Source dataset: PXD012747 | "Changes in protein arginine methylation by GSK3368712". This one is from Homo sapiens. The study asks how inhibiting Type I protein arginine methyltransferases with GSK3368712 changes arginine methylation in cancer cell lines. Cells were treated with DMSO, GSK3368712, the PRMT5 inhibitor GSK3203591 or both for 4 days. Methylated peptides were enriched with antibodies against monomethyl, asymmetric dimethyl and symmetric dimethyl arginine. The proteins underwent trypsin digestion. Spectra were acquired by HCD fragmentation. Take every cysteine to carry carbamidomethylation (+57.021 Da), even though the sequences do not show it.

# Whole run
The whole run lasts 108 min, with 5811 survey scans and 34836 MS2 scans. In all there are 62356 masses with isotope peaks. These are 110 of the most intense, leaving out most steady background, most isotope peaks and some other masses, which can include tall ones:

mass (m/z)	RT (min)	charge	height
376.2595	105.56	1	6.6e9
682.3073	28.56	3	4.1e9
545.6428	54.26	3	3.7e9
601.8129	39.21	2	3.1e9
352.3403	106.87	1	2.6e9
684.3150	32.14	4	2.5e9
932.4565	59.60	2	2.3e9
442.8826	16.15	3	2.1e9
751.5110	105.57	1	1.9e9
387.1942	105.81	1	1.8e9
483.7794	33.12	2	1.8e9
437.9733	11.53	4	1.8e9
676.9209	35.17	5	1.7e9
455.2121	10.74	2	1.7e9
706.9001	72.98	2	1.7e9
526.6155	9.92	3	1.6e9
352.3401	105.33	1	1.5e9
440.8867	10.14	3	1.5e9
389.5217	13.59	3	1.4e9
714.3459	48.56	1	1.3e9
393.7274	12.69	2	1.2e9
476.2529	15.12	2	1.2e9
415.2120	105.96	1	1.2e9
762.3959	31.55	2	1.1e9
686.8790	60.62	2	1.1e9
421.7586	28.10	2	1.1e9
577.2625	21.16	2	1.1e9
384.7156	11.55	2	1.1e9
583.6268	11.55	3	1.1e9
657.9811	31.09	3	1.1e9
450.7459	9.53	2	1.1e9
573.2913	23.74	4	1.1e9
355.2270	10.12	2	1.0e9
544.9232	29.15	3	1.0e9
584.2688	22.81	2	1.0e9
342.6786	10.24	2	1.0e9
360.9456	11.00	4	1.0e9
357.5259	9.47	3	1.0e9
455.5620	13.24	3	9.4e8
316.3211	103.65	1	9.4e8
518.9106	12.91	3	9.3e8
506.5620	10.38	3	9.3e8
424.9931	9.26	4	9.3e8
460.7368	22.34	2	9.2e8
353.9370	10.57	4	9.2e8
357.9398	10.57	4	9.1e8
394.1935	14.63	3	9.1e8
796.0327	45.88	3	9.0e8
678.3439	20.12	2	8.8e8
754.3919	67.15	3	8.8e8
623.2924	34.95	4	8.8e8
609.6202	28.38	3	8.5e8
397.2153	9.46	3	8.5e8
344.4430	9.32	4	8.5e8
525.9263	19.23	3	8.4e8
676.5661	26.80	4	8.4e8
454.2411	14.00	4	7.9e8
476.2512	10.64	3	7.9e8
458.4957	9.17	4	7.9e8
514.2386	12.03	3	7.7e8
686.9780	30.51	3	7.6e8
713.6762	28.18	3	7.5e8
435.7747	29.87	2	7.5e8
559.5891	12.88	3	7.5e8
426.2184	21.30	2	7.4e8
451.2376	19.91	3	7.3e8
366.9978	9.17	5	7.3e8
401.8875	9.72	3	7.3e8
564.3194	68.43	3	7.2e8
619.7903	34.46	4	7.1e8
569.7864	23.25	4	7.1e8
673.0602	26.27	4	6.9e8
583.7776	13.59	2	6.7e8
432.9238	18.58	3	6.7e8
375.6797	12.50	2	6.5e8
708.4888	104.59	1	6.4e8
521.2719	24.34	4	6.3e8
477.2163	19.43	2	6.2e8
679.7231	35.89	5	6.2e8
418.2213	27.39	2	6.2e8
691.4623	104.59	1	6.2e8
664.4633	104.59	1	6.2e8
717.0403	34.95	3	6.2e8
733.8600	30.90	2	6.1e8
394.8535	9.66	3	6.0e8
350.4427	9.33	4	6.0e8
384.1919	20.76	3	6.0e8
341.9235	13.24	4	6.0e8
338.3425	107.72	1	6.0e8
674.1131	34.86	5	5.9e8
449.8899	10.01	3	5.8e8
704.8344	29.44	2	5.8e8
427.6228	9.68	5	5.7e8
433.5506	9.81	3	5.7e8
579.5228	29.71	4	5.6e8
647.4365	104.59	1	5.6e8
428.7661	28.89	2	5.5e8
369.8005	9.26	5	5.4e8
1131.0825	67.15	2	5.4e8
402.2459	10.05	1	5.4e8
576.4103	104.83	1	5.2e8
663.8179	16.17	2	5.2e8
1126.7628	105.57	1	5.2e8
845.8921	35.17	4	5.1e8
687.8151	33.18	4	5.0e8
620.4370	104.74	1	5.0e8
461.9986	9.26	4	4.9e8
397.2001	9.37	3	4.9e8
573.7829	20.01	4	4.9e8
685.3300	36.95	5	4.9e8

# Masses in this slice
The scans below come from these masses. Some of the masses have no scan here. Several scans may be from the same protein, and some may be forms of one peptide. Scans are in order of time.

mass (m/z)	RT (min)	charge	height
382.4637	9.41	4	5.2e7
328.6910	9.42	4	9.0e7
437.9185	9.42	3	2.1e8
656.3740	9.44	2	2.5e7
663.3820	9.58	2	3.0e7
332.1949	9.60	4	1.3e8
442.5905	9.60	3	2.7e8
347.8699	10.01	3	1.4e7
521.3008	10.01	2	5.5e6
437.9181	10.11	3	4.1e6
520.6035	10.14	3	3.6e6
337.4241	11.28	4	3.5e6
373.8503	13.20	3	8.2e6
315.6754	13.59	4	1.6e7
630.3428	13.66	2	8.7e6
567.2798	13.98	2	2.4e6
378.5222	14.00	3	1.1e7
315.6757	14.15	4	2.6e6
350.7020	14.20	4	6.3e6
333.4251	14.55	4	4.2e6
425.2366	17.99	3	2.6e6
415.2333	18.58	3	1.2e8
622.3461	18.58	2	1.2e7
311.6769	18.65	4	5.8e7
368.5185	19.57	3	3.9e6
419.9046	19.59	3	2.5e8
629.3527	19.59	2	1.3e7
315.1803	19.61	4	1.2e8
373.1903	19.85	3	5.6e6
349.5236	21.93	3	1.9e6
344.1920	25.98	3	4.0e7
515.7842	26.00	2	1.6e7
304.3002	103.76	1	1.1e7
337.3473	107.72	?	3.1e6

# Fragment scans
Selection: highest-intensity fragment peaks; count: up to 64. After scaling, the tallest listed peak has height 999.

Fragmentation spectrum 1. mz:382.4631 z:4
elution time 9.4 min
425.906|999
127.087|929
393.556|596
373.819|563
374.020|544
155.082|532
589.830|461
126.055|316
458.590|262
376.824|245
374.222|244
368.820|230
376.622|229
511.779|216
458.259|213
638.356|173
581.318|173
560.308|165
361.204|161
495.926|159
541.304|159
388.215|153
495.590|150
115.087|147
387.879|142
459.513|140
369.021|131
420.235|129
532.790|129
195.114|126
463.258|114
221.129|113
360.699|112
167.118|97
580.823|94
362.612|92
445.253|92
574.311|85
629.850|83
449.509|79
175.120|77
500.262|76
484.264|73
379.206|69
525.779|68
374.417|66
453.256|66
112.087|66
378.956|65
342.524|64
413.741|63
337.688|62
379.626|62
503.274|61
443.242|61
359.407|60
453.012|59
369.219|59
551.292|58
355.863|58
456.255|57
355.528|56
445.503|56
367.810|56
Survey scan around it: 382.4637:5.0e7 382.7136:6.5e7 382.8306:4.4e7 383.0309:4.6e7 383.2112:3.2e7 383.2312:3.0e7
Best match: GPPPPPPGRGGR(me2)GGSR
Assignment confidence: 30%
Annotated peaks:
112.087: immonium R-NH3
127.087: a2+
155.082: b2+
167.118: int(PP-CO)
175.120: y1+
195.114: int(PP)
337.688: y7++
361.204: y11+++
393.556: y12+++
425.906: y13+++
458.259: y14+++
458.590: y14+++ M+1
484.264: b11++
532.790: y11-NH3++
541.304: y11++
580.823: y12-H2O++
581.318: y12-NH3++
589.830: y12++
638.356: y13++

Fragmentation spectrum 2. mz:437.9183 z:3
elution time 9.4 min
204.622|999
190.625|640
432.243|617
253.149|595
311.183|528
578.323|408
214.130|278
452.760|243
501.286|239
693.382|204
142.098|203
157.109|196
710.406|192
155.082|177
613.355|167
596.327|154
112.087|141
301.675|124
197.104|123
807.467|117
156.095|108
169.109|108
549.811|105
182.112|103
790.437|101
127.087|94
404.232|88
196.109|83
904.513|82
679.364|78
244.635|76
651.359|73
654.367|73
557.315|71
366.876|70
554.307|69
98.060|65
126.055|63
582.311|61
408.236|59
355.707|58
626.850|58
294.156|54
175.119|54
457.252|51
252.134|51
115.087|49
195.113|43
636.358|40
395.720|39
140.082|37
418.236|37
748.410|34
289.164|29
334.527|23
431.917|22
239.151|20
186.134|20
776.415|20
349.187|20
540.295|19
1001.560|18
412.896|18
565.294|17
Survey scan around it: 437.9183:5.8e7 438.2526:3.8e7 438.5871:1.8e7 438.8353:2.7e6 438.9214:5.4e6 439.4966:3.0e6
Best match: RGPPPPPPGR(me)GGR
Assignment confidence: 99%
Annotated peaks:
112.087: immonium R-NH3
127.087: int(GP-CO)
155.082: int(GP)
156.095: b3++
157.109: y1-H2O+
175.119: y1+
186.134: a2+
195.113: int(PP)
196.109: b4-NH3++
197.104: b2-NH3+
204.622: b4++
214.130: b2+
244.635: b5-NH3++
252.134: int(GPP)
253.149: b5++
289.164: y3+
294.156: b3-NH3+
301.675: b6++
311.183: b3+
334.527: y10+++
349.187: int(GPPP)
355.707: y7++
366.876: y11+++
395.720: y8-NH3++
404.232: y8++
408.236: b4+
418.236: b9-H2O++
431.917: prec-H2O+++
432.243: prec-NH3+++
452.760: y9++
501.286: y10++
549.811: y11++
578.323: y12++
596.327: y6-NH3+
613.355: y6+
693.382: y7-NH3+
710.406: y7+
790.437: y8-NH3+
807.467: y8+
904.513: y9+
1001.560: y10+

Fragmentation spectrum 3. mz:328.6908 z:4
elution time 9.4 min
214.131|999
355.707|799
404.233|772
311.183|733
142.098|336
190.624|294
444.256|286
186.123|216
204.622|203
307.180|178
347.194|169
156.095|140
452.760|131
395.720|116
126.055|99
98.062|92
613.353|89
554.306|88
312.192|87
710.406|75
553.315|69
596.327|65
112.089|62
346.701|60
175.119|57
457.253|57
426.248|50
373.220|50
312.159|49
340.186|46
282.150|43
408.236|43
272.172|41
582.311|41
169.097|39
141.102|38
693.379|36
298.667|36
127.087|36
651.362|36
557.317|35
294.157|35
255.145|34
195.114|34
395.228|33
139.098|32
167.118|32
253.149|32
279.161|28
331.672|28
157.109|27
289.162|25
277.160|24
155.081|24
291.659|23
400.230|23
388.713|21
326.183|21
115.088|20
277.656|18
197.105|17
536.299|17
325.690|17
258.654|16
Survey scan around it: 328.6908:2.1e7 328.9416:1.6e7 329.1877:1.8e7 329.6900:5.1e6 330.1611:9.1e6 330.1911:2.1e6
The same neutral mass as scan 2, in a different charge state and at about the same time. The peaks in common include scan 2's b5++, y1+, y3+, y6+, y7+, y7++, y8++ and y9++.
Best match: RGPPPPPPGR(me)GGR
Assignment confidence: 99%
Annotated peaks:
112.089: immonium R-NH3
127.087: int(GP-CO)
155.081: int(GP)
156.095: b3++
157.109: y1-H2O+
167.118: int(PP-CO)
175.119: y1+
195.114: int(PP)
197.105: b2-NH3+
204.622: b4++
214.131: b2+
253.149: b5++
258.654: y5++
289.162: y3+
294.157: b3-NH3+
298.667: y6-NH3++
307.180: y6++
311.183: b3+
347.194: y7-NH3++
355.707: y7++
395.720: y8-NH3++
404.233: y8++
408.236: b4+
452.760: y9++
596.327: y6-NH3+
613.353: y6+
693.379: y7-NH3+
710.406: y7+

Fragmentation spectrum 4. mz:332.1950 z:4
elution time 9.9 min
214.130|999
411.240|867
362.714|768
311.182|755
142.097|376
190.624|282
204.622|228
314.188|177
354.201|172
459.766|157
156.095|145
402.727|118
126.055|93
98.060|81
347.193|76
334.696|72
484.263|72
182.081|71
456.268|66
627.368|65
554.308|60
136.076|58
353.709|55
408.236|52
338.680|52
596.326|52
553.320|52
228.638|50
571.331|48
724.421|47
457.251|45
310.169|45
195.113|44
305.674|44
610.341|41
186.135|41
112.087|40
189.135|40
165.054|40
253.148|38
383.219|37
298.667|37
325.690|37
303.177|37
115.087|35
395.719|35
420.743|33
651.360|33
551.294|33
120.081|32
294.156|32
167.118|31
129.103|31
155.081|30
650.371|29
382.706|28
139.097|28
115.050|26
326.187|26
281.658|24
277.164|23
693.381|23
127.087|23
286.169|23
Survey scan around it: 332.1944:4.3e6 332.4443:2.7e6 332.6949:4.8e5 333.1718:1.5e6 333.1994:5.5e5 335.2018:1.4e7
Compared with scan 3, this peptide measures about 14.02 Da heavier. Recurring here: that scan's b2+, b3+, b3++, b4+, b4++ and b5++. Shifted by that mass, divided by the ion's charge: scan 3's y1+ to 189.135, y3+ to 303.177, y6+ to 627.368, y6++ to 314.188, y7+ to 724.421.
Best match: RGPPPPPPGR(me)GGR(me)
Assignment confidence: 90%
Annotated peaks:
112.087: immonium R-NH3
115.050: int(GG)
127.087: int(GP-CO)
155.081: int(GP)
156.095: b3++
167.118: int(PP-CO)
186.135: a2+
189.135: y1+
195.113: int(PP)
204.622: b4++
214.130: b2+
228.638: y4-NH3++
253.148: b5++
294.156: b3-NH3+
303.177: y3+
305.674: y6-NH3++
311.182: b3+
314.188: y6++
354.201: y7-NH3++
362.714: y7++
402.727: y8-NH3++
408.236: b4+
411.240: y8++
456.268: y4-NH3+
459.766: y9++
610.341: y6-NH3+
627.368: y6+
724.421: y7+

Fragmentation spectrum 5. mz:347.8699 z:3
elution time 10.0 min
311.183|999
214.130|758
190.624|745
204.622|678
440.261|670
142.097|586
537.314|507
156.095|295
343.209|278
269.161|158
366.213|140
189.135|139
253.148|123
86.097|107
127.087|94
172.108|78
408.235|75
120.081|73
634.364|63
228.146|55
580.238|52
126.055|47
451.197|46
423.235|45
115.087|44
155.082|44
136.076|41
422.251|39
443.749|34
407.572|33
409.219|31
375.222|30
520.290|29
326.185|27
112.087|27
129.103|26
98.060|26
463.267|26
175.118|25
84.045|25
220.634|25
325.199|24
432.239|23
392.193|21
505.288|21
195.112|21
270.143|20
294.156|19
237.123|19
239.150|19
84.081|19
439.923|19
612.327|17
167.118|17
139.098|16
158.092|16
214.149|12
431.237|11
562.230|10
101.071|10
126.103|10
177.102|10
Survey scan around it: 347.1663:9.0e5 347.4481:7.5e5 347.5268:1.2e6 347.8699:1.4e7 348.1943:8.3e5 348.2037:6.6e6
Against scan 2, this peptide measures about 270.15 Da lighter. Shared peaks include scan 2's b2+, b3+, b3++, b4+, b4++ and b5++. Shifted by that mass, divided by the ion's charge: scan 2's y6+ to 343.209 (y3+ here), y7+ to 440.261 (y4+ here), y7++ to 220.634 (y4++ here), y8+ to 537.314 (y5+ here), y8++ to 269.161 (y5++ here).
Best match: RGPPPPPPGR(me)
Assignment confidence: 99%
Annotated peaks:
112.087: immonium R-NH3
127.087: int(GP-CO)
155.082: int(GP)
156.095: b3++
167.118: int(PP-CO)
172.108: y3++
189.135: y1+
195.112: int(PP)
204.622: b4++
214.130: b2+
220.634: y4++
228.146: y2-H2O+
253.148: b5++
269.161: y5++
294.156: b3-NH3+
311.183: b3+
325.199: y3-H2O+
326.185: y3-NH3+
343.209: y3+
366.213: y7++
408.235: b4+
422.251: y4-H2O+
423.235: y4-NH3+
440.261: y4+
505.288: b5+
520.290: y5-NH3+
537.314: y5+
634.364: y6+

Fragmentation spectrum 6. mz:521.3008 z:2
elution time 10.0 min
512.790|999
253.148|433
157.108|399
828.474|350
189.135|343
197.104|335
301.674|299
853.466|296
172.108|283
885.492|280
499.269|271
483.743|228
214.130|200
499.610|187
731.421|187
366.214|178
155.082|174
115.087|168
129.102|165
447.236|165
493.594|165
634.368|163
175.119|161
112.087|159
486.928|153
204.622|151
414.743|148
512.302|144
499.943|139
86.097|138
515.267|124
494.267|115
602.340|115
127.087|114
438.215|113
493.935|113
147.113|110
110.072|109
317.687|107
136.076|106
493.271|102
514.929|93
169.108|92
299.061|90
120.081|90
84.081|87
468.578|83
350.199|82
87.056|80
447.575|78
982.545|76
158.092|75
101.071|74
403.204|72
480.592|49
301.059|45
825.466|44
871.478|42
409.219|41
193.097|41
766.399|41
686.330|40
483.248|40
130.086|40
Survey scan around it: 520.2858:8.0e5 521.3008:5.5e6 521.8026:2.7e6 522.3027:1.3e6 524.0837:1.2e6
The same neutral mass as scan 5, at another charge and at about the same time. Recurring here: that scan's b2+, b5++, y1+, y6+ and y7++.
Best match: RGPPPPPPGR(me)
Assignment confidence: 99%
Annotated peaks:
112.087: immonium R-NH3
127.087: int(GP-CO)
155.082: int(GP)
172.108: y1-NH3+
189.135: y1+
197.104: b2-NH3+
214.130: b2+
253.148: b5++
301.674: b6++
317.687: y6++
350.199: b7++
366.214: y7++
414.743: y8++
512.302: prec-H2O++
512.790: prec-NH3++
602.340: b6+
634.368: y6+
731.421: y7+
828.474: y8+
853.466: b9+
885.492: y9+

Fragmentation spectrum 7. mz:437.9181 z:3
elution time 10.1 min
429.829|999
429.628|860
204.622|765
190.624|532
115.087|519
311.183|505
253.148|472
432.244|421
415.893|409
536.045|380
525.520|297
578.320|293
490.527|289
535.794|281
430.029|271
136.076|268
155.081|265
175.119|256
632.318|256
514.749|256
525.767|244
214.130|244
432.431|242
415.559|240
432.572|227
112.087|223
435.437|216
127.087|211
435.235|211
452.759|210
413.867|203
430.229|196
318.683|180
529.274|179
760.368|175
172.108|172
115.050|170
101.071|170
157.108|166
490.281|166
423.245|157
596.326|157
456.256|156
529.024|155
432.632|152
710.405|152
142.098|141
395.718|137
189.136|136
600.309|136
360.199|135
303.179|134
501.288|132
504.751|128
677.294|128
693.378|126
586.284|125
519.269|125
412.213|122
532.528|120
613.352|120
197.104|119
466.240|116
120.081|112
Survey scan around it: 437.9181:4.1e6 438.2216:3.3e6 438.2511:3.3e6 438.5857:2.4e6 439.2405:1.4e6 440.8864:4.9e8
The same precursor as scan 2. A modification may sit on another residue here, which would move the fragments between the two sites. Recurring here: scan 2's b3+, b4++, b5++, y6+, y7+, y9++, y10++ and y12++.
Best match: RGPPPPPPGRGGR(me)
Assignment confidence: 65%
Other candidates: RGPPPPPPGR(me)GGR (confidence 30%)
Annotated peaks (top candidate):
112.087: immonium R-NH3
172.108: y1-NH3+
189.136: y1+
197.104: b2-NH3+
204.622: b4++
214.130: b2+
253.148: b5++
303.179: y3+
311.183: b3+
395.718: y8-NH3++
432.244: prec-NH3+++
452.759: y9++
501.288: y10++
578.320: y12++
596.326: y6-NH3+
613.352: y6+
693.378: y7-NH3+
710.405: y7+

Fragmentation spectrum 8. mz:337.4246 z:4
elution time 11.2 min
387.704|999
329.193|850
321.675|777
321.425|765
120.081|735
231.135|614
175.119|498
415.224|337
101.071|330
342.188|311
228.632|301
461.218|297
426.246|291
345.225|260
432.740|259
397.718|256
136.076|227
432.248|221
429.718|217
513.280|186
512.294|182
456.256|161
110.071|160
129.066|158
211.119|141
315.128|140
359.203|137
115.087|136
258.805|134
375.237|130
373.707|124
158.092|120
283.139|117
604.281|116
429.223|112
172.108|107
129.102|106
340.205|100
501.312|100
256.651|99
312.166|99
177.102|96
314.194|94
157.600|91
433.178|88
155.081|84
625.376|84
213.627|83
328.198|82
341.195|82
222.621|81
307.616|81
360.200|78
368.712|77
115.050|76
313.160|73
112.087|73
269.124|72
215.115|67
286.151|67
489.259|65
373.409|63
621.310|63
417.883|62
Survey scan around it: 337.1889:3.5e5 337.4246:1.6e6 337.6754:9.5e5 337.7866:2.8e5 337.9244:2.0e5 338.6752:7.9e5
Best match: GR(me)GGFDR(me)M(ox)PPGR
Assignment confidence: 85%
Annotated peaks:
112.087: immonium R-NH3
120.081: immonium F
158.092: y1-NH3+
175.119: y1+
211.119: b2-NH3+
213.627: y4++
215.115: y2-NH3+
258.805: b7+++
312.166: y3-NH3+
314.194: a4+
321.425: prec-CH4SO++++
321.675: prec-CH4SO++++ M+1
329.193: y3+
342.188: b4+
387.704: b7++
397.718: y7-CH4SO++
426.246: y4+
429.718: y7++
461.218: b8++
489.259: b5+
604.281: b6+

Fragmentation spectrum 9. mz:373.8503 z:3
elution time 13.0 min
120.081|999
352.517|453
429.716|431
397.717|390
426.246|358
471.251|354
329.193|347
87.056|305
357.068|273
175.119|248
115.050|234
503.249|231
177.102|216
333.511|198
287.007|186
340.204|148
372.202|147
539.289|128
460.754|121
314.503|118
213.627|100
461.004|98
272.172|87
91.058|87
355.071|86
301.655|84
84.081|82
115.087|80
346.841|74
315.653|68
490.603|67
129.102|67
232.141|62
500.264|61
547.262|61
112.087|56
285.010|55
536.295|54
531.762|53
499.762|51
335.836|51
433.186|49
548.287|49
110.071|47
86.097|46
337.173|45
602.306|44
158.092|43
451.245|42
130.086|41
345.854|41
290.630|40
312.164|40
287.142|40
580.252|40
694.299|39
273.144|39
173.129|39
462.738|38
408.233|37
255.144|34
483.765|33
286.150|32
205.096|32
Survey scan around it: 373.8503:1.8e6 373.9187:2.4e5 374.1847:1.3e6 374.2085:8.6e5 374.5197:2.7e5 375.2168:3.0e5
Compared with scan 8, the neutral mass is about 227.14 Da lighter. Shared peaks include scan 8's y1+, y3+, y4+, y4++ and y7++. Shifted by that mass: that scan's b4+ to 115.050 (b2+ here).
Best match: GGFDR(me)M(ox)PPGR
Assignment confidence: 99%
Annotated peaks:
87.056: a2+
112.087: immonium R-NH3
115.050: b2+
120.081: immonium F
158.092: y1-NH3+
175.119: y1+
177.102: int(GF-CO)
205.096: int(GF)
213.627: y4++
232.141: y2+
255.144: y5-CH4SO++
286.150: int(DR(me))
287.142: y5++
312.164: y3-NH3+
329.193: y3+
335.836: y8+++
340.204: y6-CH4SO++
352.517: prec-CH4SO+++
372.202: y6++
397.717: y7-CH4SO++
408.233: y4-H2O+
426.246: y4+
429.716: y7++
433.186: int(DR(me)M(ox))
471.251: y8-CH4SO++
499.762: y9-CH4SO++
500.264: y9-CH4SO++ M+1
503.249: y8++
531.762: y9++
547.262: b5+
580.252: int(FDR(me)M(ox))
694.299: b6+

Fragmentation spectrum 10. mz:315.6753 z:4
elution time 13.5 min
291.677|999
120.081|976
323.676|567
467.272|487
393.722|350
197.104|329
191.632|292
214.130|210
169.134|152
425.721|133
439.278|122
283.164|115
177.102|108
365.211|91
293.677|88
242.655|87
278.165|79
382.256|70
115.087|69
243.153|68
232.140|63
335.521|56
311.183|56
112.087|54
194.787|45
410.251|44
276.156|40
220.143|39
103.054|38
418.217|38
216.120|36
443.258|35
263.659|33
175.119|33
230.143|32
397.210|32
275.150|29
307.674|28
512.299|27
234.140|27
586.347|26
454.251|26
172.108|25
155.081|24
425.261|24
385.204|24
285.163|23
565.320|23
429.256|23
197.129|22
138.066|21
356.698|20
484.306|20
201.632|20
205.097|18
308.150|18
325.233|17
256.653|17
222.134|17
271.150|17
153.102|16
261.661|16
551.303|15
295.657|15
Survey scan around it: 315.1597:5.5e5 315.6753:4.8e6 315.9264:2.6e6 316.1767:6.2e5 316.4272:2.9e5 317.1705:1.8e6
Best match: GRPVGFPM(ox)R(me)GR
Assignment confidence: 98%
Annotated peaks:
112.087: immonium R-NH3
120.081: immonium F
169.134: int(PV-CO)
175.119: y1+
177.102: int(GF-CO)
197.104: b2-NH3+
197.129: int(PV)
201.632: y3++
205.097: int(GF)
214.130: b2+
216.120: y5+++
232.140: y2+
234.140: b5++
243.153: y4-CH4SO++
275.150: y4++
291.677: y5-CH4SO++
307.674: b6++
311.183: b3+
323.676: y5++
365.211: y6-CH4SO++
382.256: a4+
393.722: y7-CH4SO++
397.210: y6++
410.251: b4+
425.721: y7++
439.278: a5+
467.272: b5+

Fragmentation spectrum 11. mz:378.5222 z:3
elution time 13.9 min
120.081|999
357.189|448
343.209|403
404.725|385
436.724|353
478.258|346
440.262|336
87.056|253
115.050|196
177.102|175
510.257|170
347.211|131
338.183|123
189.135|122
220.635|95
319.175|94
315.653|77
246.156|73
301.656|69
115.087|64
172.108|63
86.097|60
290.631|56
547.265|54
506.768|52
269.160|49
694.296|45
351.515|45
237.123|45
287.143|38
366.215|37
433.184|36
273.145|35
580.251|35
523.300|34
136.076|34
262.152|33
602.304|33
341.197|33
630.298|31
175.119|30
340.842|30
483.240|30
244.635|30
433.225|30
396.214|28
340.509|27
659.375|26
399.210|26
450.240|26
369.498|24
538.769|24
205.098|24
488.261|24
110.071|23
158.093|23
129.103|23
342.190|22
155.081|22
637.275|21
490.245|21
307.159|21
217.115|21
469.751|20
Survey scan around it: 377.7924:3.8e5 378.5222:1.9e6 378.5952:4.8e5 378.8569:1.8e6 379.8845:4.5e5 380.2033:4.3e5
Compared with scan 9, the neutral mass is about 14.02 Da heavier. The peaks in common include scan 9's b2+, b5+ and b6+. Moved by the same mass, divided by the ion's charge: that scan's y1+ to 189.135, y2+ to 246.156, y3+ to 343.209, y4+ to 440.262, y4++ to 220.635.
Best match: GGFDR(me)M(ox)PPGR(me)
Assignment confidence: 90%
Annotated peaks:
87.056: a2+
115.050: b2+
120.081: immonium F
155.081: int(PG)
172.108: y3++
177.102: int(GF-CO)
189.135: y1+
205.098: int(GF)
220.635: y4++
246.156: y2+
340.509: y8+++
340.842: y8+++ M+1
343.209: y3+
357.189: prec-CH4SO+++
404.725: y7-CH4SO++
433.184: int(DR(me)M(ox))
436.724: y7++
440.262: y4+
478.258: y8-CH4SO++
490.245: int(GFDR(me))
506.768: y9-CH4SO++
510.257: y8++
523.300: y5-CH4SO+
538.769: y9++
547.265: b5+
580.251: int(FDR(me)M(ox))
630.298: b6-CH4SO+
694.296: b6+

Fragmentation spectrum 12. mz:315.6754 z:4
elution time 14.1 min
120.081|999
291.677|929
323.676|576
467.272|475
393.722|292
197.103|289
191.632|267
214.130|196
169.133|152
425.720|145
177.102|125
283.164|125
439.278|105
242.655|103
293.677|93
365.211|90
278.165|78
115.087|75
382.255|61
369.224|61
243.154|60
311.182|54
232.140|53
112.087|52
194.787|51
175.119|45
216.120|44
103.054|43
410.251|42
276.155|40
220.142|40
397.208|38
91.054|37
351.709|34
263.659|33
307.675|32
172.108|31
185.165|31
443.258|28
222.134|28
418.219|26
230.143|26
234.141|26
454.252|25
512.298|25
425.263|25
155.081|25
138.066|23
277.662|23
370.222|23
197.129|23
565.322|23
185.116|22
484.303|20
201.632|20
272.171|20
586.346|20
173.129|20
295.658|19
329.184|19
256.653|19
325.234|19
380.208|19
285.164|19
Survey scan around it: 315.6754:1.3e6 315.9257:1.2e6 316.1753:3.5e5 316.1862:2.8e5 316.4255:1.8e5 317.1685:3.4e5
The same precursor as scan 10. Recurring here: scan 10's b6++, y1+, y2+, y3++, y5++, y5+++, y6++ and y7++.
Best match: GRPVGFPM(ox)R(me)GR
Assignment confidence: 98%
Annotated peaks:
112.087: immonium R-NH3
120.081: immonium F
169.133: int(PV-CO)
175.119: y1+
197.103: b2-NH3+
197.129: int(PV)
201.632: y3++
214.130: b2+
216.120: y5+++
232.140: y2+
234.141: b5++
291.677: y5-CH4SO++
307.675: b6++
311.182: b3+
323.676: y5++
365.211: y6-CH4SO++
382.255: a4+
393.722: y7-CH4SO++
397.208: y6++
410.251: b4+
425.720: y7++
439.278: a5+
467.272: b5+

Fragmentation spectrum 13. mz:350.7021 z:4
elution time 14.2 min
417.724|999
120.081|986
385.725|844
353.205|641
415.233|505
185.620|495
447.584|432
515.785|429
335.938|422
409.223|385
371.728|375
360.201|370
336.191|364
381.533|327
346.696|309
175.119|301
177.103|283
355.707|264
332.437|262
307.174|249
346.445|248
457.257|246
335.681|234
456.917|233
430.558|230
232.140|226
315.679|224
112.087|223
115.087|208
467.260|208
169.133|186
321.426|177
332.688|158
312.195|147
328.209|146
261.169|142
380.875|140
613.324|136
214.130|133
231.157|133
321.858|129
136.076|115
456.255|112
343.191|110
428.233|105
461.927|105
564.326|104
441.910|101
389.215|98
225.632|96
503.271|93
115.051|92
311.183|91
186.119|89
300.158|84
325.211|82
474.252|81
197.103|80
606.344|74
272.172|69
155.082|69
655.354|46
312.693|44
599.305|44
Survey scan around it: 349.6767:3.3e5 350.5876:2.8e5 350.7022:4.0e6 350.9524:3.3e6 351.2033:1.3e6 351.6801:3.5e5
Compared with scan 12, this peptide measures about 140.11 Da heavier. Recurring here: scan 12's y1+ and y2+. Moved by the same mass, divided by the ion's charge: scan 12's y6++ to 467.260 (y8++ here).
Best match: RGRPVGFPMR(me)GR
Assignment confidence: 99%
Annotated peaks:
112.087: immonium R-NH3
120.081: immonium F
175.119: y1+
185.620: b3++
186.119: b3++ M+1
197.103: b2-NH3+
214.130: b2+
225.632: b4-NH3++
232.140: y2+
311.183: int(GRP)
312.195: b6++
315.679: y5++
346.445: prec-NH3++++
346.696: prec-NH3++++ M+1
353.205: b3-NH3+
385.725: b7++
389.215: y6++
415.233: y11+++
417.724: y7++
467.260: y8++
515.785: y9++
606.344: b6-NH3+
613.324: y5-NH3+

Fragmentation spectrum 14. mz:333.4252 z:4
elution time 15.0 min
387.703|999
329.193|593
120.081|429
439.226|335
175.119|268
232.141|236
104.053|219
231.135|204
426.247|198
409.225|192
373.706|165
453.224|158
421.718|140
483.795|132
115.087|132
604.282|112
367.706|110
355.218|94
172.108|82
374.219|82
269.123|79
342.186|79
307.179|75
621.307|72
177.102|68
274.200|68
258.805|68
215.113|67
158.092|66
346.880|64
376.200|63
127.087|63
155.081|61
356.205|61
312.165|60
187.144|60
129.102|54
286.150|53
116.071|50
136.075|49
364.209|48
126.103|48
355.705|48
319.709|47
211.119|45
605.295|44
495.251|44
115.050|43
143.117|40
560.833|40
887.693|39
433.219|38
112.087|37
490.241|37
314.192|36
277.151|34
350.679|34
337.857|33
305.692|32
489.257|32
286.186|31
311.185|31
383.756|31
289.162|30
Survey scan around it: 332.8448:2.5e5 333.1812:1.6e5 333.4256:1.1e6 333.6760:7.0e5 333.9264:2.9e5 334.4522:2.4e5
Against scan 8, this peptide measures about 16.00 Da lighter. The peaks in common include scan 8's b4+, b5+, b6+, b7++, b7+++, y1+, y3+ and y4+. Moved by the same mass, divided by the ion's charge: scan 8's b8++ to 453.224, y7++ to 421.718.
Best match: GR(me)GGFDR(me)MPPGR
Assignment confidence: 85%
Annotated peaks:
104.053: immonium M
112.087: immonium R-NH3
115.050: int(GG)
120.081: immonium F
127.087: int(PG-CO)
155.081: int(PG)
158.092: y1-NH3+
175.119: y1+
211.119: b2-NH3+
215.113: y2-NH3+
232.141: y2+
258.805: b7+++
286.150: int(DR(me))
311.185: y3-H2O+
312.165: y3-NH3+
314.192: a4+
329.193: y3+
342.186: b4+
364.209: y6++
387.703: b7++
421.718: y7++
426.247: y4+
433.219: int(FDR(me))
453.224: b8++
489.257: b5+
490.241: int(GFDR(me))
495.251: y8++
604.282: b6+

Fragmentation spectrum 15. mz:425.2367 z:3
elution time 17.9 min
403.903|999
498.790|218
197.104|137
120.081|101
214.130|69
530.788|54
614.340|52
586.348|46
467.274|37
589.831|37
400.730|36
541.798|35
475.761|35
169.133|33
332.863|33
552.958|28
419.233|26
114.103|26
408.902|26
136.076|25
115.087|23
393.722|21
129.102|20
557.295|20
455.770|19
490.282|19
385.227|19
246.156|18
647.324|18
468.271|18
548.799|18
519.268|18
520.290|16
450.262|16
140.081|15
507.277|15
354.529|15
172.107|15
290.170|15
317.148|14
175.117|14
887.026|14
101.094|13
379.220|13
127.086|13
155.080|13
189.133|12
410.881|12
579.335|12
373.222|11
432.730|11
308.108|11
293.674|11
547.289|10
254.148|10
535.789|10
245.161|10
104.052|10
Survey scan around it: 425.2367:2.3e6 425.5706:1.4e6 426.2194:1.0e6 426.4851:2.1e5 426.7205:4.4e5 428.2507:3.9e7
Compared with scan 12, the neutral mass is about 14.02 Da heavier. Recurring here: that scan's b2+, b5+ and y1+. Shifted by that mass, divided by the ion's charge: scan 12's y7++ to 432.730.
Best match: GRPVGFPM(ox)R(me2)GR
Assignment confidence: 85%
Annotated peaks:
104.052: immonium M
120.081: immonium F
175.117: y1+
197.104: b2-NH3+
214.130: b2+
400.730: y7-CH4SO++
403.903: prec-CH4SO+++
419.233: prec-H2O+++
432.730: y7++
467.274: b5+
498.790: y9-CH4SO++
530.788: y9++
586.348: a6+
614.340: b6+

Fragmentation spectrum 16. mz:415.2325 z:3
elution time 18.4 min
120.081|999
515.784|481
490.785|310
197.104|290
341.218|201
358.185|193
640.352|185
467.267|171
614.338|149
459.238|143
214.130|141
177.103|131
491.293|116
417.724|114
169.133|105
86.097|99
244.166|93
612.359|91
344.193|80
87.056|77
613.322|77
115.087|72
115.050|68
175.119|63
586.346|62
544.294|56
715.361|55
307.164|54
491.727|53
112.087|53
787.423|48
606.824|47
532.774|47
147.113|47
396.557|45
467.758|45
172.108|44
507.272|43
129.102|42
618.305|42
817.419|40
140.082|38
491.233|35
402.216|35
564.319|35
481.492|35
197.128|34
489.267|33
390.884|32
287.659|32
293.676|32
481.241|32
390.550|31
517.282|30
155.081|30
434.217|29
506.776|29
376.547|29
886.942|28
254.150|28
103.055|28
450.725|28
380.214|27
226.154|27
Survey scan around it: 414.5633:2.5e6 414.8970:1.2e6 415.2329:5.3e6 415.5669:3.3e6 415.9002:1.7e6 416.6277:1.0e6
Compared with scan 10, this peptide measures about 16.00 Da lighter. Recurring here: that scan's b2+, b5+ and y1+. Shifted by that mass, divided by the ion's charge: scan 10's y7++ to 417.724.
Best match: GRPVGFPMR(me)GR
Assignment confidence: 98%
Annotated peaks:
112.087: immonium R-NH3
120.081: immonium F
169.133: int(PV-CO)
175.119: y1+
197.104: b2-NH3+
197.128: int(PV)
214.130: b2+
254.150: int(PVG)
307.164: y5-NH3++
344.193: y9+++
417.724: y7++
467.267: b5+
506.776: b9++
507.272: y9-NH3++
515.784: y9++
586.346: a6+
613.322: y5-NH3+
614.338: b6+
817.419: y7-NH3+

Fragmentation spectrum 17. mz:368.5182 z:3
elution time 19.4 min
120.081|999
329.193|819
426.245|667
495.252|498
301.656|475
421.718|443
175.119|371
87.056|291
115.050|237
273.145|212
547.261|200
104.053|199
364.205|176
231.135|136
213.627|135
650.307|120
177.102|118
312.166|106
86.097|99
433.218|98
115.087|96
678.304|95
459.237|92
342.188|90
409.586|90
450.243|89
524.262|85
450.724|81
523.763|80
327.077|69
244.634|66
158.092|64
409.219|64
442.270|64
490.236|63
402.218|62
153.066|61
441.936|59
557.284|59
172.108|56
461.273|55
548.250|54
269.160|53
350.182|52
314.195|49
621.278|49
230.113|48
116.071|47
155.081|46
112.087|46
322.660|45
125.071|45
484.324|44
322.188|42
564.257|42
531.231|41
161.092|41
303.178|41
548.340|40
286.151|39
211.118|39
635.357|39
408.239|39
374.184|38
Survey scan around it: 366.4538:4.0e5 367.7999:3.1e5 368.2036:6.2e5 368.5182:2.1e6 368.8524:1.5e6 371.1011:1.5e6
Compared with scan 9, this peptide measures about 16.00 Da lighter. The peaks in common include scan 9's b2+, b5+, y1+, y3+, y4+ and y4++. Shifted by that mass, divided by the ion's charge: scan 9's b6+ to 678.304, y6++ to 364.205, y7++ to 421.718, y8++ to 495.252, y9++ to 523.763.
Best match: GGFDR(me)MPPGR
Assignment confidence: 99%
Annotated peaks:
87.056: a2+
104.053: immonium M
112.087: immonium R-NH3
115.050: b2+
120.081: immonium F
155.081: int(PG)
158.092: y1-NH3+
175.119: y1+
213.627: y4++
286.151: int(DR(me))
312.166: y3-NH3+
329.193: y3+
364.205: y6++
409.219: y4-NH3+
421.718: y7++
426.245: y4+
433.218: int(FDR(me))
490.236: int(GFDR(me))
495.252: y8++
523.763: y9++
524.262: y9++ M+1
547.261: b5+
557.284: y5+
564.257: int(FDR(me)M)
650.307: a6+
678.304: b6+

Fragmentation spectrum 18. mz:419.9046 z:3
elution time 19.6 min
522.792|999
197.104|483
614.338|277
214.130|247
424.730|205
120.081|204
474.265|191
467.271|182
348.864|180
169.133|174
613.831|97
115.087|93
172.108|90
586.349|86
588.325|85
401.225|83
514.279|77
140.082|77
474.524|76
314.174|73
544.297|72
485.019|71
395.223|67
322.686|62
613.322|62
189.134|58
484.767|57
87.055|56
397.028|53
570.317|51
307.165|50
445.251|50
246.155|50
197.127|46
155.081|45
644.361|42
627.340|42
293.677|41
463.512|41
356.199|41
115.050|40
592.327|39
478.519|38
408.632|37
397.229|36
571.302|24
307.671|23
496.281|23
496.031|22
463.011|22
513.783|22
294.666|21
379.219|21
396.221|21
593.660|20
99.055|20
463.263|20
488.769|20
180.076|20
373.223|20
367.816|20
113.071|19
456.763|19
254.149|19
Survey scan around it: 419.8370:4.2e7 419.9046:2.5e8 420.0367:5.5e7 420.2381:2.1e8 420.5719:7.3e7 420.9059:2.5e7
Relative to scan 16, the neutral mass is about 14.02 Da heavier. Shared peaks include scan 16's b2+, b5+ and b6+. Moved by the same mass, divided by the ion's charge: scan 16's y1+ to 189.134, y7++ to 424.730, y9++ to 522.792, y9+++ to 348.864.
Best match: GRPVGFPMR(me)GR(me)
Assignment confidence: 85%
Annotated peaks:
99.055: b2-NH3++
120.081: immonium F
169.133: int(PV-CO)
172.108: y1-NH3+
189.134: y1+
197.104: b2-NH3+
197.127: int(PV)
214.130: b2+
246.155: y2+
254.149: int(PVG)
307.671: b6++
314.174: y5-NH3++
322.686: y5++
348.864: y9+++
356.199: b7++
396.221: y6++
424.730: y7++
467.271: b5+
474.265: y8++
514.279: y9-NH3++
522.792: y9++
592.327: y10-NH3++
614.338: b6+
627.340: y5-NH3+
644.361: y5+

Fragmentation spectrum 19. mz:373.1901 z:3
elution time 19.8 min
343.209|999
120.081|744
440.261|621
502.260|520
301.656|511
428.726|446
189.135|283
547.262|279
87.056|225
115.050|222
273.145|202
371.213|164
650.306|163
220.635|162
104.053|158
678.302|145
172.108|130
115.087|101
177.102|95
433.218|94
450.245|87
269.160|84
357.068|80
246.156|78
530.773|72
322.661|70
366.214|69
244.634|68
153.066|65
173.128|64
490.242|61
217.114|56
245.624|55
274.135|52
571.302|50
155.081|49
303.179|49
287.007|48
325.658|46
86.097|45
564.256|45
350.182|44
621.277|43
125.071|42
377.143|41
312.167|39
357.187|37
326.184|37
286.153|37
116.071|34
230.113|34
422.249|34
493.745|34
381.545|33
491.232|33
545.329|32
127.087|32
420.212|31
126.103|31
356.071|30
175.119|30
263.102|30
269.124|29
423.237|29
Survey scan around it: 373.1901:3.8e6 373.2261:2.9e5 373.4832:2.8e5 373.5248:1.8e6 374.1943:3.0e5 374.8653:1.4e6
Compared with scan 17, this peptide measures about 14.02 Da heavier. Shared peaks include scan 17's b2+, b5+ and b6+. Moved by the same mass, divided by the ion's charge: that scan's y1+ to 189.135, y3+ to 343.209, y4+ to 440.261, y4++ to 220.635, y5+ to 571.302.
Best match: GGFDR(me)MPPGR(me)
Assignment confidence: 90%
Annotated peaks:
87.056: a2+
104.053: immonium M
115.050: b2+
120.081: immonium F
127.087: int(PG-CO)
155.081: int(PG)
172.108: y3++
189.135: y1+
220.635: y4++
246.156: y2+
263.102: int(FD)
274.135: b5++
286.153: y5++
326.184: y3-NH3+
343.209: y3+
371.213: y6++
377.143: b4+
420.212: y7-NH3++
422.249: y4-H2O+
423.237: y4-NH3+
428.726: y7++
433.218: int(FDR(me))
440.261: y4+
490.242: int(GFDR(me))
493.745: y8-NH3++
502.260: y8++
530.773: y9++
547.262: b5+
564.256: int(FDR(me)M)
571.302: y5+
650.306: a6+
678.302: b6+

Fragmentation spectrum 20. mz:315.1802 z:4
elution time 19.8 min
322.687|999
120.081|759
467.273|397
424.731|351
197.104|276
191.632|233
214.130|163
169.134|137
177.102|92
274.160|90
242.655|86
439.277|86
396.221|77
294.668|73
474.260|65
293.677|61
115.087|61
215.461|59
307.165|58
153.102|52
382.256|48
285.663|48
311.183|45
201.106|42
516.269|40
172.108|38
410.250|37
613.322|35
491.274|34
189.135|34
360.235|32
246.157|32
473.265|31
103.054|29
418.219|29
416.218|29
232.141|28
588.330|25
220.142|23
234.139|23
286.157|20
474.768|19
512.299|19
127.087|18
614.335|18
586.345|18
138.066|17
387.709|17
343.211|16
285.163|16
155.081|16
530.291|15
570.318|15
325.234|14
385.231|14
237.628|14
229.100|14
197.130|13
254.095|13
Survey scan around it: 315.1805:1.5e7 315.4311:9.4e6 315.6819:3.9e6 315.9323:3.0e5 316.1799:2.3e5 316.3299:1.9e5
Same neutral mass as scan 18, at another charge and at about the same time. Shared peaks include scan 18's b2+, b5+, b6+, y1+, y2+, y5++, y6++ and y7++.
Best match: GRPVGFPMR(me)GR(me)
Assignment confidence: 80%
Annotated peaks:
120.081: immonium F
169.134: int(PV-CO)
172.108: y1-NH3+
189.135: y1+
197.104: b2-NH3+
197.130: int(PV)
201.106: int(PM-CO)
214.130: b2+
215.461: y5+++
229.100: int(PM)
234.139: b5++
246.157: y2+
274.160: y4++
311.183: b3+
322.687: y5++
382.256: a4+
387.709: y6-NH3++
396.221: y6++
410.250: b4+
416.218: y7-NH3++
424.731: y7++
439.277: a5+
467.273: b5+
530.291: y4-NH3+
586.345: a6+
614.335: b6+

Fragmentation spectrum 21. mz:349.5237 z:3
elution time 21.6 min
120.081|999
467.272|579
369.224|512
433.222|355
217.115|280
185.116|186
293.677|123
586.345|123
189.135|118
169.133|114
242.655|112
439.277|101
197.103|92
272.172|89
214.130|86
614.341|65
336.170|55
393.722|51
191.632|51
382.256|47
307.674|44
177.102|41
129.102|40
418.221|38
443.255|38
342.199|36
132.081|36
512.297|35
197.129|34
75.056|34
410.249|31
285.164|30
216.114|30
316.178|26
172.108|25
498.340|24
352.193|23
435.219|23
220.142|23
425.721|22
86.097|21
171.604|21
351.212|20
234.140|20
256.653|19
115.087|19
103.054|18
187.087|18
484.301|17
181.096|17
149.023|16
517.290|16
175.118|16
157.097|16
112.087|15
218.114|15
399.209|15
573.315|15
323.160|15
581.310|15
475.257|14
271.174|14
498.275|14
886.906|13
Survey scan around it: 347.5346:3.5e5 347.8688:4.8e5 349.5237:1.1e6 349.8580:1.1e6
Compared with scan 10, the neutral mass is about 213.12 Da lighter. Shared peaks include scan 10's b2+, b4+, b5+, b5++ and b6++. Moved by the same mass, divided by the ion's charge: that scan's y5++ to 217.115 (y3++ here).
Best match: GRPVGFPM(ox)R(me)
Assignment confidence: 99%
Annotated peaks:
112.087: immonium R-NH3
120.081: immonium F
129.102: int(VG-CO)
157.097: int(VG)
169.133: int(PV-CO)
172.108: y1-NH3+
185.116: y3-CH4SO++
189.135: y1+
197.103: b2-NH3+
197.129: int(PV)
214.130: b2+
217.115: y3++
234.140: b5++
272.172: y2-CH4SO+
307.674: b6++
336.170: y2+
369.224: y3-CH4SO+
382.256: a4+
410.249: b4+
433.222: y3+
439.277: a5+
467.272: b5+
498.275: int(PVGFP)
573.315: y5-CH4SO+
586.345: a6+
614.341: b6+

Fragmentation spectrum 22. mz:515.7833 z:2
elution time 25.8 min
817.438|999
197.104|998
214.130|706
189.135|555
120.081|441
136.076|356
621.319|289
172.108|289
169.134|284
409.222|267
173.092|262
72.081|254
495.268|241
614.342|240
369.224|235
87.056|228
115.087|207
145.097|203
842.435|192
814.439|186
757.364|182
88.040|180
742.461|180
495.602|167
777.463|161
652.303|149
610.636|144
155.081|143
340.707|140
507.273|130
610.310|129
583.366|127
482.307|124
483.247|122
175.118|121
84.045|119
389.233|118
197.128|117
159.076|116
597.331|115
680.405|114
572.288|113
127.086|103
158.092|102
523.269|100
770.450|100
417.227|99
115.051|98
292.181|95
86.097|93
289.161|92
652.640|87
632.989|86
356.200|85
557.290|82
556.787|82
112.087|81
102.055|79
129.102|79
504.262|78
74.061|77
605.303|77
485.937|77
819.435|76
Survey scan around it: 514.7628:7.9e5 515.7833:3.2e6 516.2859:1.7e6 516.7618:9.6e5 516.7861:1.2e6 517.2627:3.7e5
Compared with scan 21, the neutral mass is about 16.00 Da lighter. Shared peaks include that scan's b2+, b6+ and y1+. Moved by the same mass: scan 21's y3+ to 417.227.
Best match: GRPVGFPMR(me)
Assignment confidence: 95%
Annotated peaks:
72.081: immonium V
112.087: immonium R-NH3
120.081: immonium F
169.134: int(PV-CO)
172.108: y1-NH3+
189.135: y1+
197.104: b2-NH3+
197.128: int(PV)
214.130: b2+
356.200: b7++
409.222: y7++
417.227: y3+
507.273: prec-NH3++
614.342: b6+
621.319: y5+
814.439: a8+
817.438: y7+
842.435: b8+

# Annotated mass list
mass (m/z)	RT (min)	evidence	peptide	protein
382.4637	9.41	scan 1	GPPPPPPGRGGR(me2)GGSR (only a guess)	HNRNPK, if the peptide is right
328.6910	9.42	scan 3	RGPPPPPPGR(me)GGR	HNRNPK
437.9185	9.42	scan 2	RGPPPPPPGR(me)GGR	HNRNPK
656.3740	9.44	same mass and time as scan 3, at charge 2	RGPPPPPPGR(me)GGR	HNRNPK
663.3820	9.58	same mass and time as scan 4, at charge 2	RGPPPPPPGR(me)GGR(me)	HNRNPK
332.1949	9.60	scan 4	RGPPPPPPGR(me)GGR(me)	HNRNPK
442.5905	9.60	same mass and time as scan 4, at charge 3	RGPPPPPPGR(me)GGR(me)	HNRNPK
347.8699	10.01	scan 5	RGPPPPPPGR(me)	HNRNPK
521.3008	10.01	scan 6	RGPPPPPPGR(me)	HNRNPK
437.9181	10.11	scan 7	RGPPPPPPGRGGR(me) (site uncertain)	HNRNPK
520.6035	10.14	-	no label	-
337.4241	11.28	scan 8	GR(me)GGFDR(me)M(ox)PPGR	HNRNPK
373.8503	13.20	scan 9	GGFDR(me)M(ox)PPGR	HNRNPK
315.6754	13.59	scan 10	GRPVGFPM(ox)R(me)GR	HNRNPK
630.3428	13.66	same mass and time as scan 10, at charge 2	GRPVGFPM(ox)R(me)GR	HNRNPK
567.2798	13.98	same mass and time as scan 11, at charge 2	GGFDR(me)M(ox)PPGR(me)	HNRNPK
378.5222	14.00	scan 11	GGFDR(me)M(ox)PPGR(me)	HNRNPK
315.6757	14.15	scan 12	GRPVGFPM(ox)R(me)GR	HNRNPK
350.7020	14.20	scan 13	RGRPVGFPMR(me)GR	HNRNPK
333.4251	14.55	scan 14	GR(me)GGFDR(me)MPPGR	HNRNPK
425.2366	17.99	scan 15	GRPVGFPM(ox)R(me2)GR	HNRNPK
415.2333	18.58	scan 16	GRPVGFPMR(me)GR	HNRNPK
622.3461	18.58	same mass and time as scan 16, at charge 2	GRPVGFPMR(me)GR	HNRNPK
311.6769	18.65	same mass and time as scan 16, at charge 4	GRPVGFPMR(me)GR	HNRNPK
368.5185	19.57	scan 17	GGFDR(me)MPPGR	HNRNPK
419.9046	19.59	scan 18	GRPVGFPMR(me)GR(me)	HNRNPK
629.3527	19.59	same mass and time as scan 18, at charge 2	GRPVGFPMR(me)GR(me)	HNRNPK
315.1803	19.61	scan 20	GRPVGFPMR(me)GR(me) (uncertain)	HNRNPK, if the peptide is right
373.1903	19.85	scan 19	GGFDR(me)MPPGR(me)	HNRNPK
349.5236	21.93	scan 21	GRPVGFPM(ox)R(me)	HNRNPK
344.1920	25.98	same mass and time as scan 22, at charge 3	GRPVGFPMR(me)	HNRNPK
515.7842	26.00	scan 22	GRPVGFPMR(me)	HNRNPK
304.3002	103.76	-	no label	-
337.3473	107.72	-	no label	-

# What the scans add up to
- Scans 2, 3, 4, 5, 6, 7, 8, 9, 10, 11, 12, 13, 14, 15, 16, 17, 18, 19, 21 and 22: 7 peptides of Heterogeneous nuclear ribonucleoprotein K (HNRNPK, P61978). These scans cover residues 247-268 and 287-299 of its 463 residues. Scans 1 and 20 may belong here too.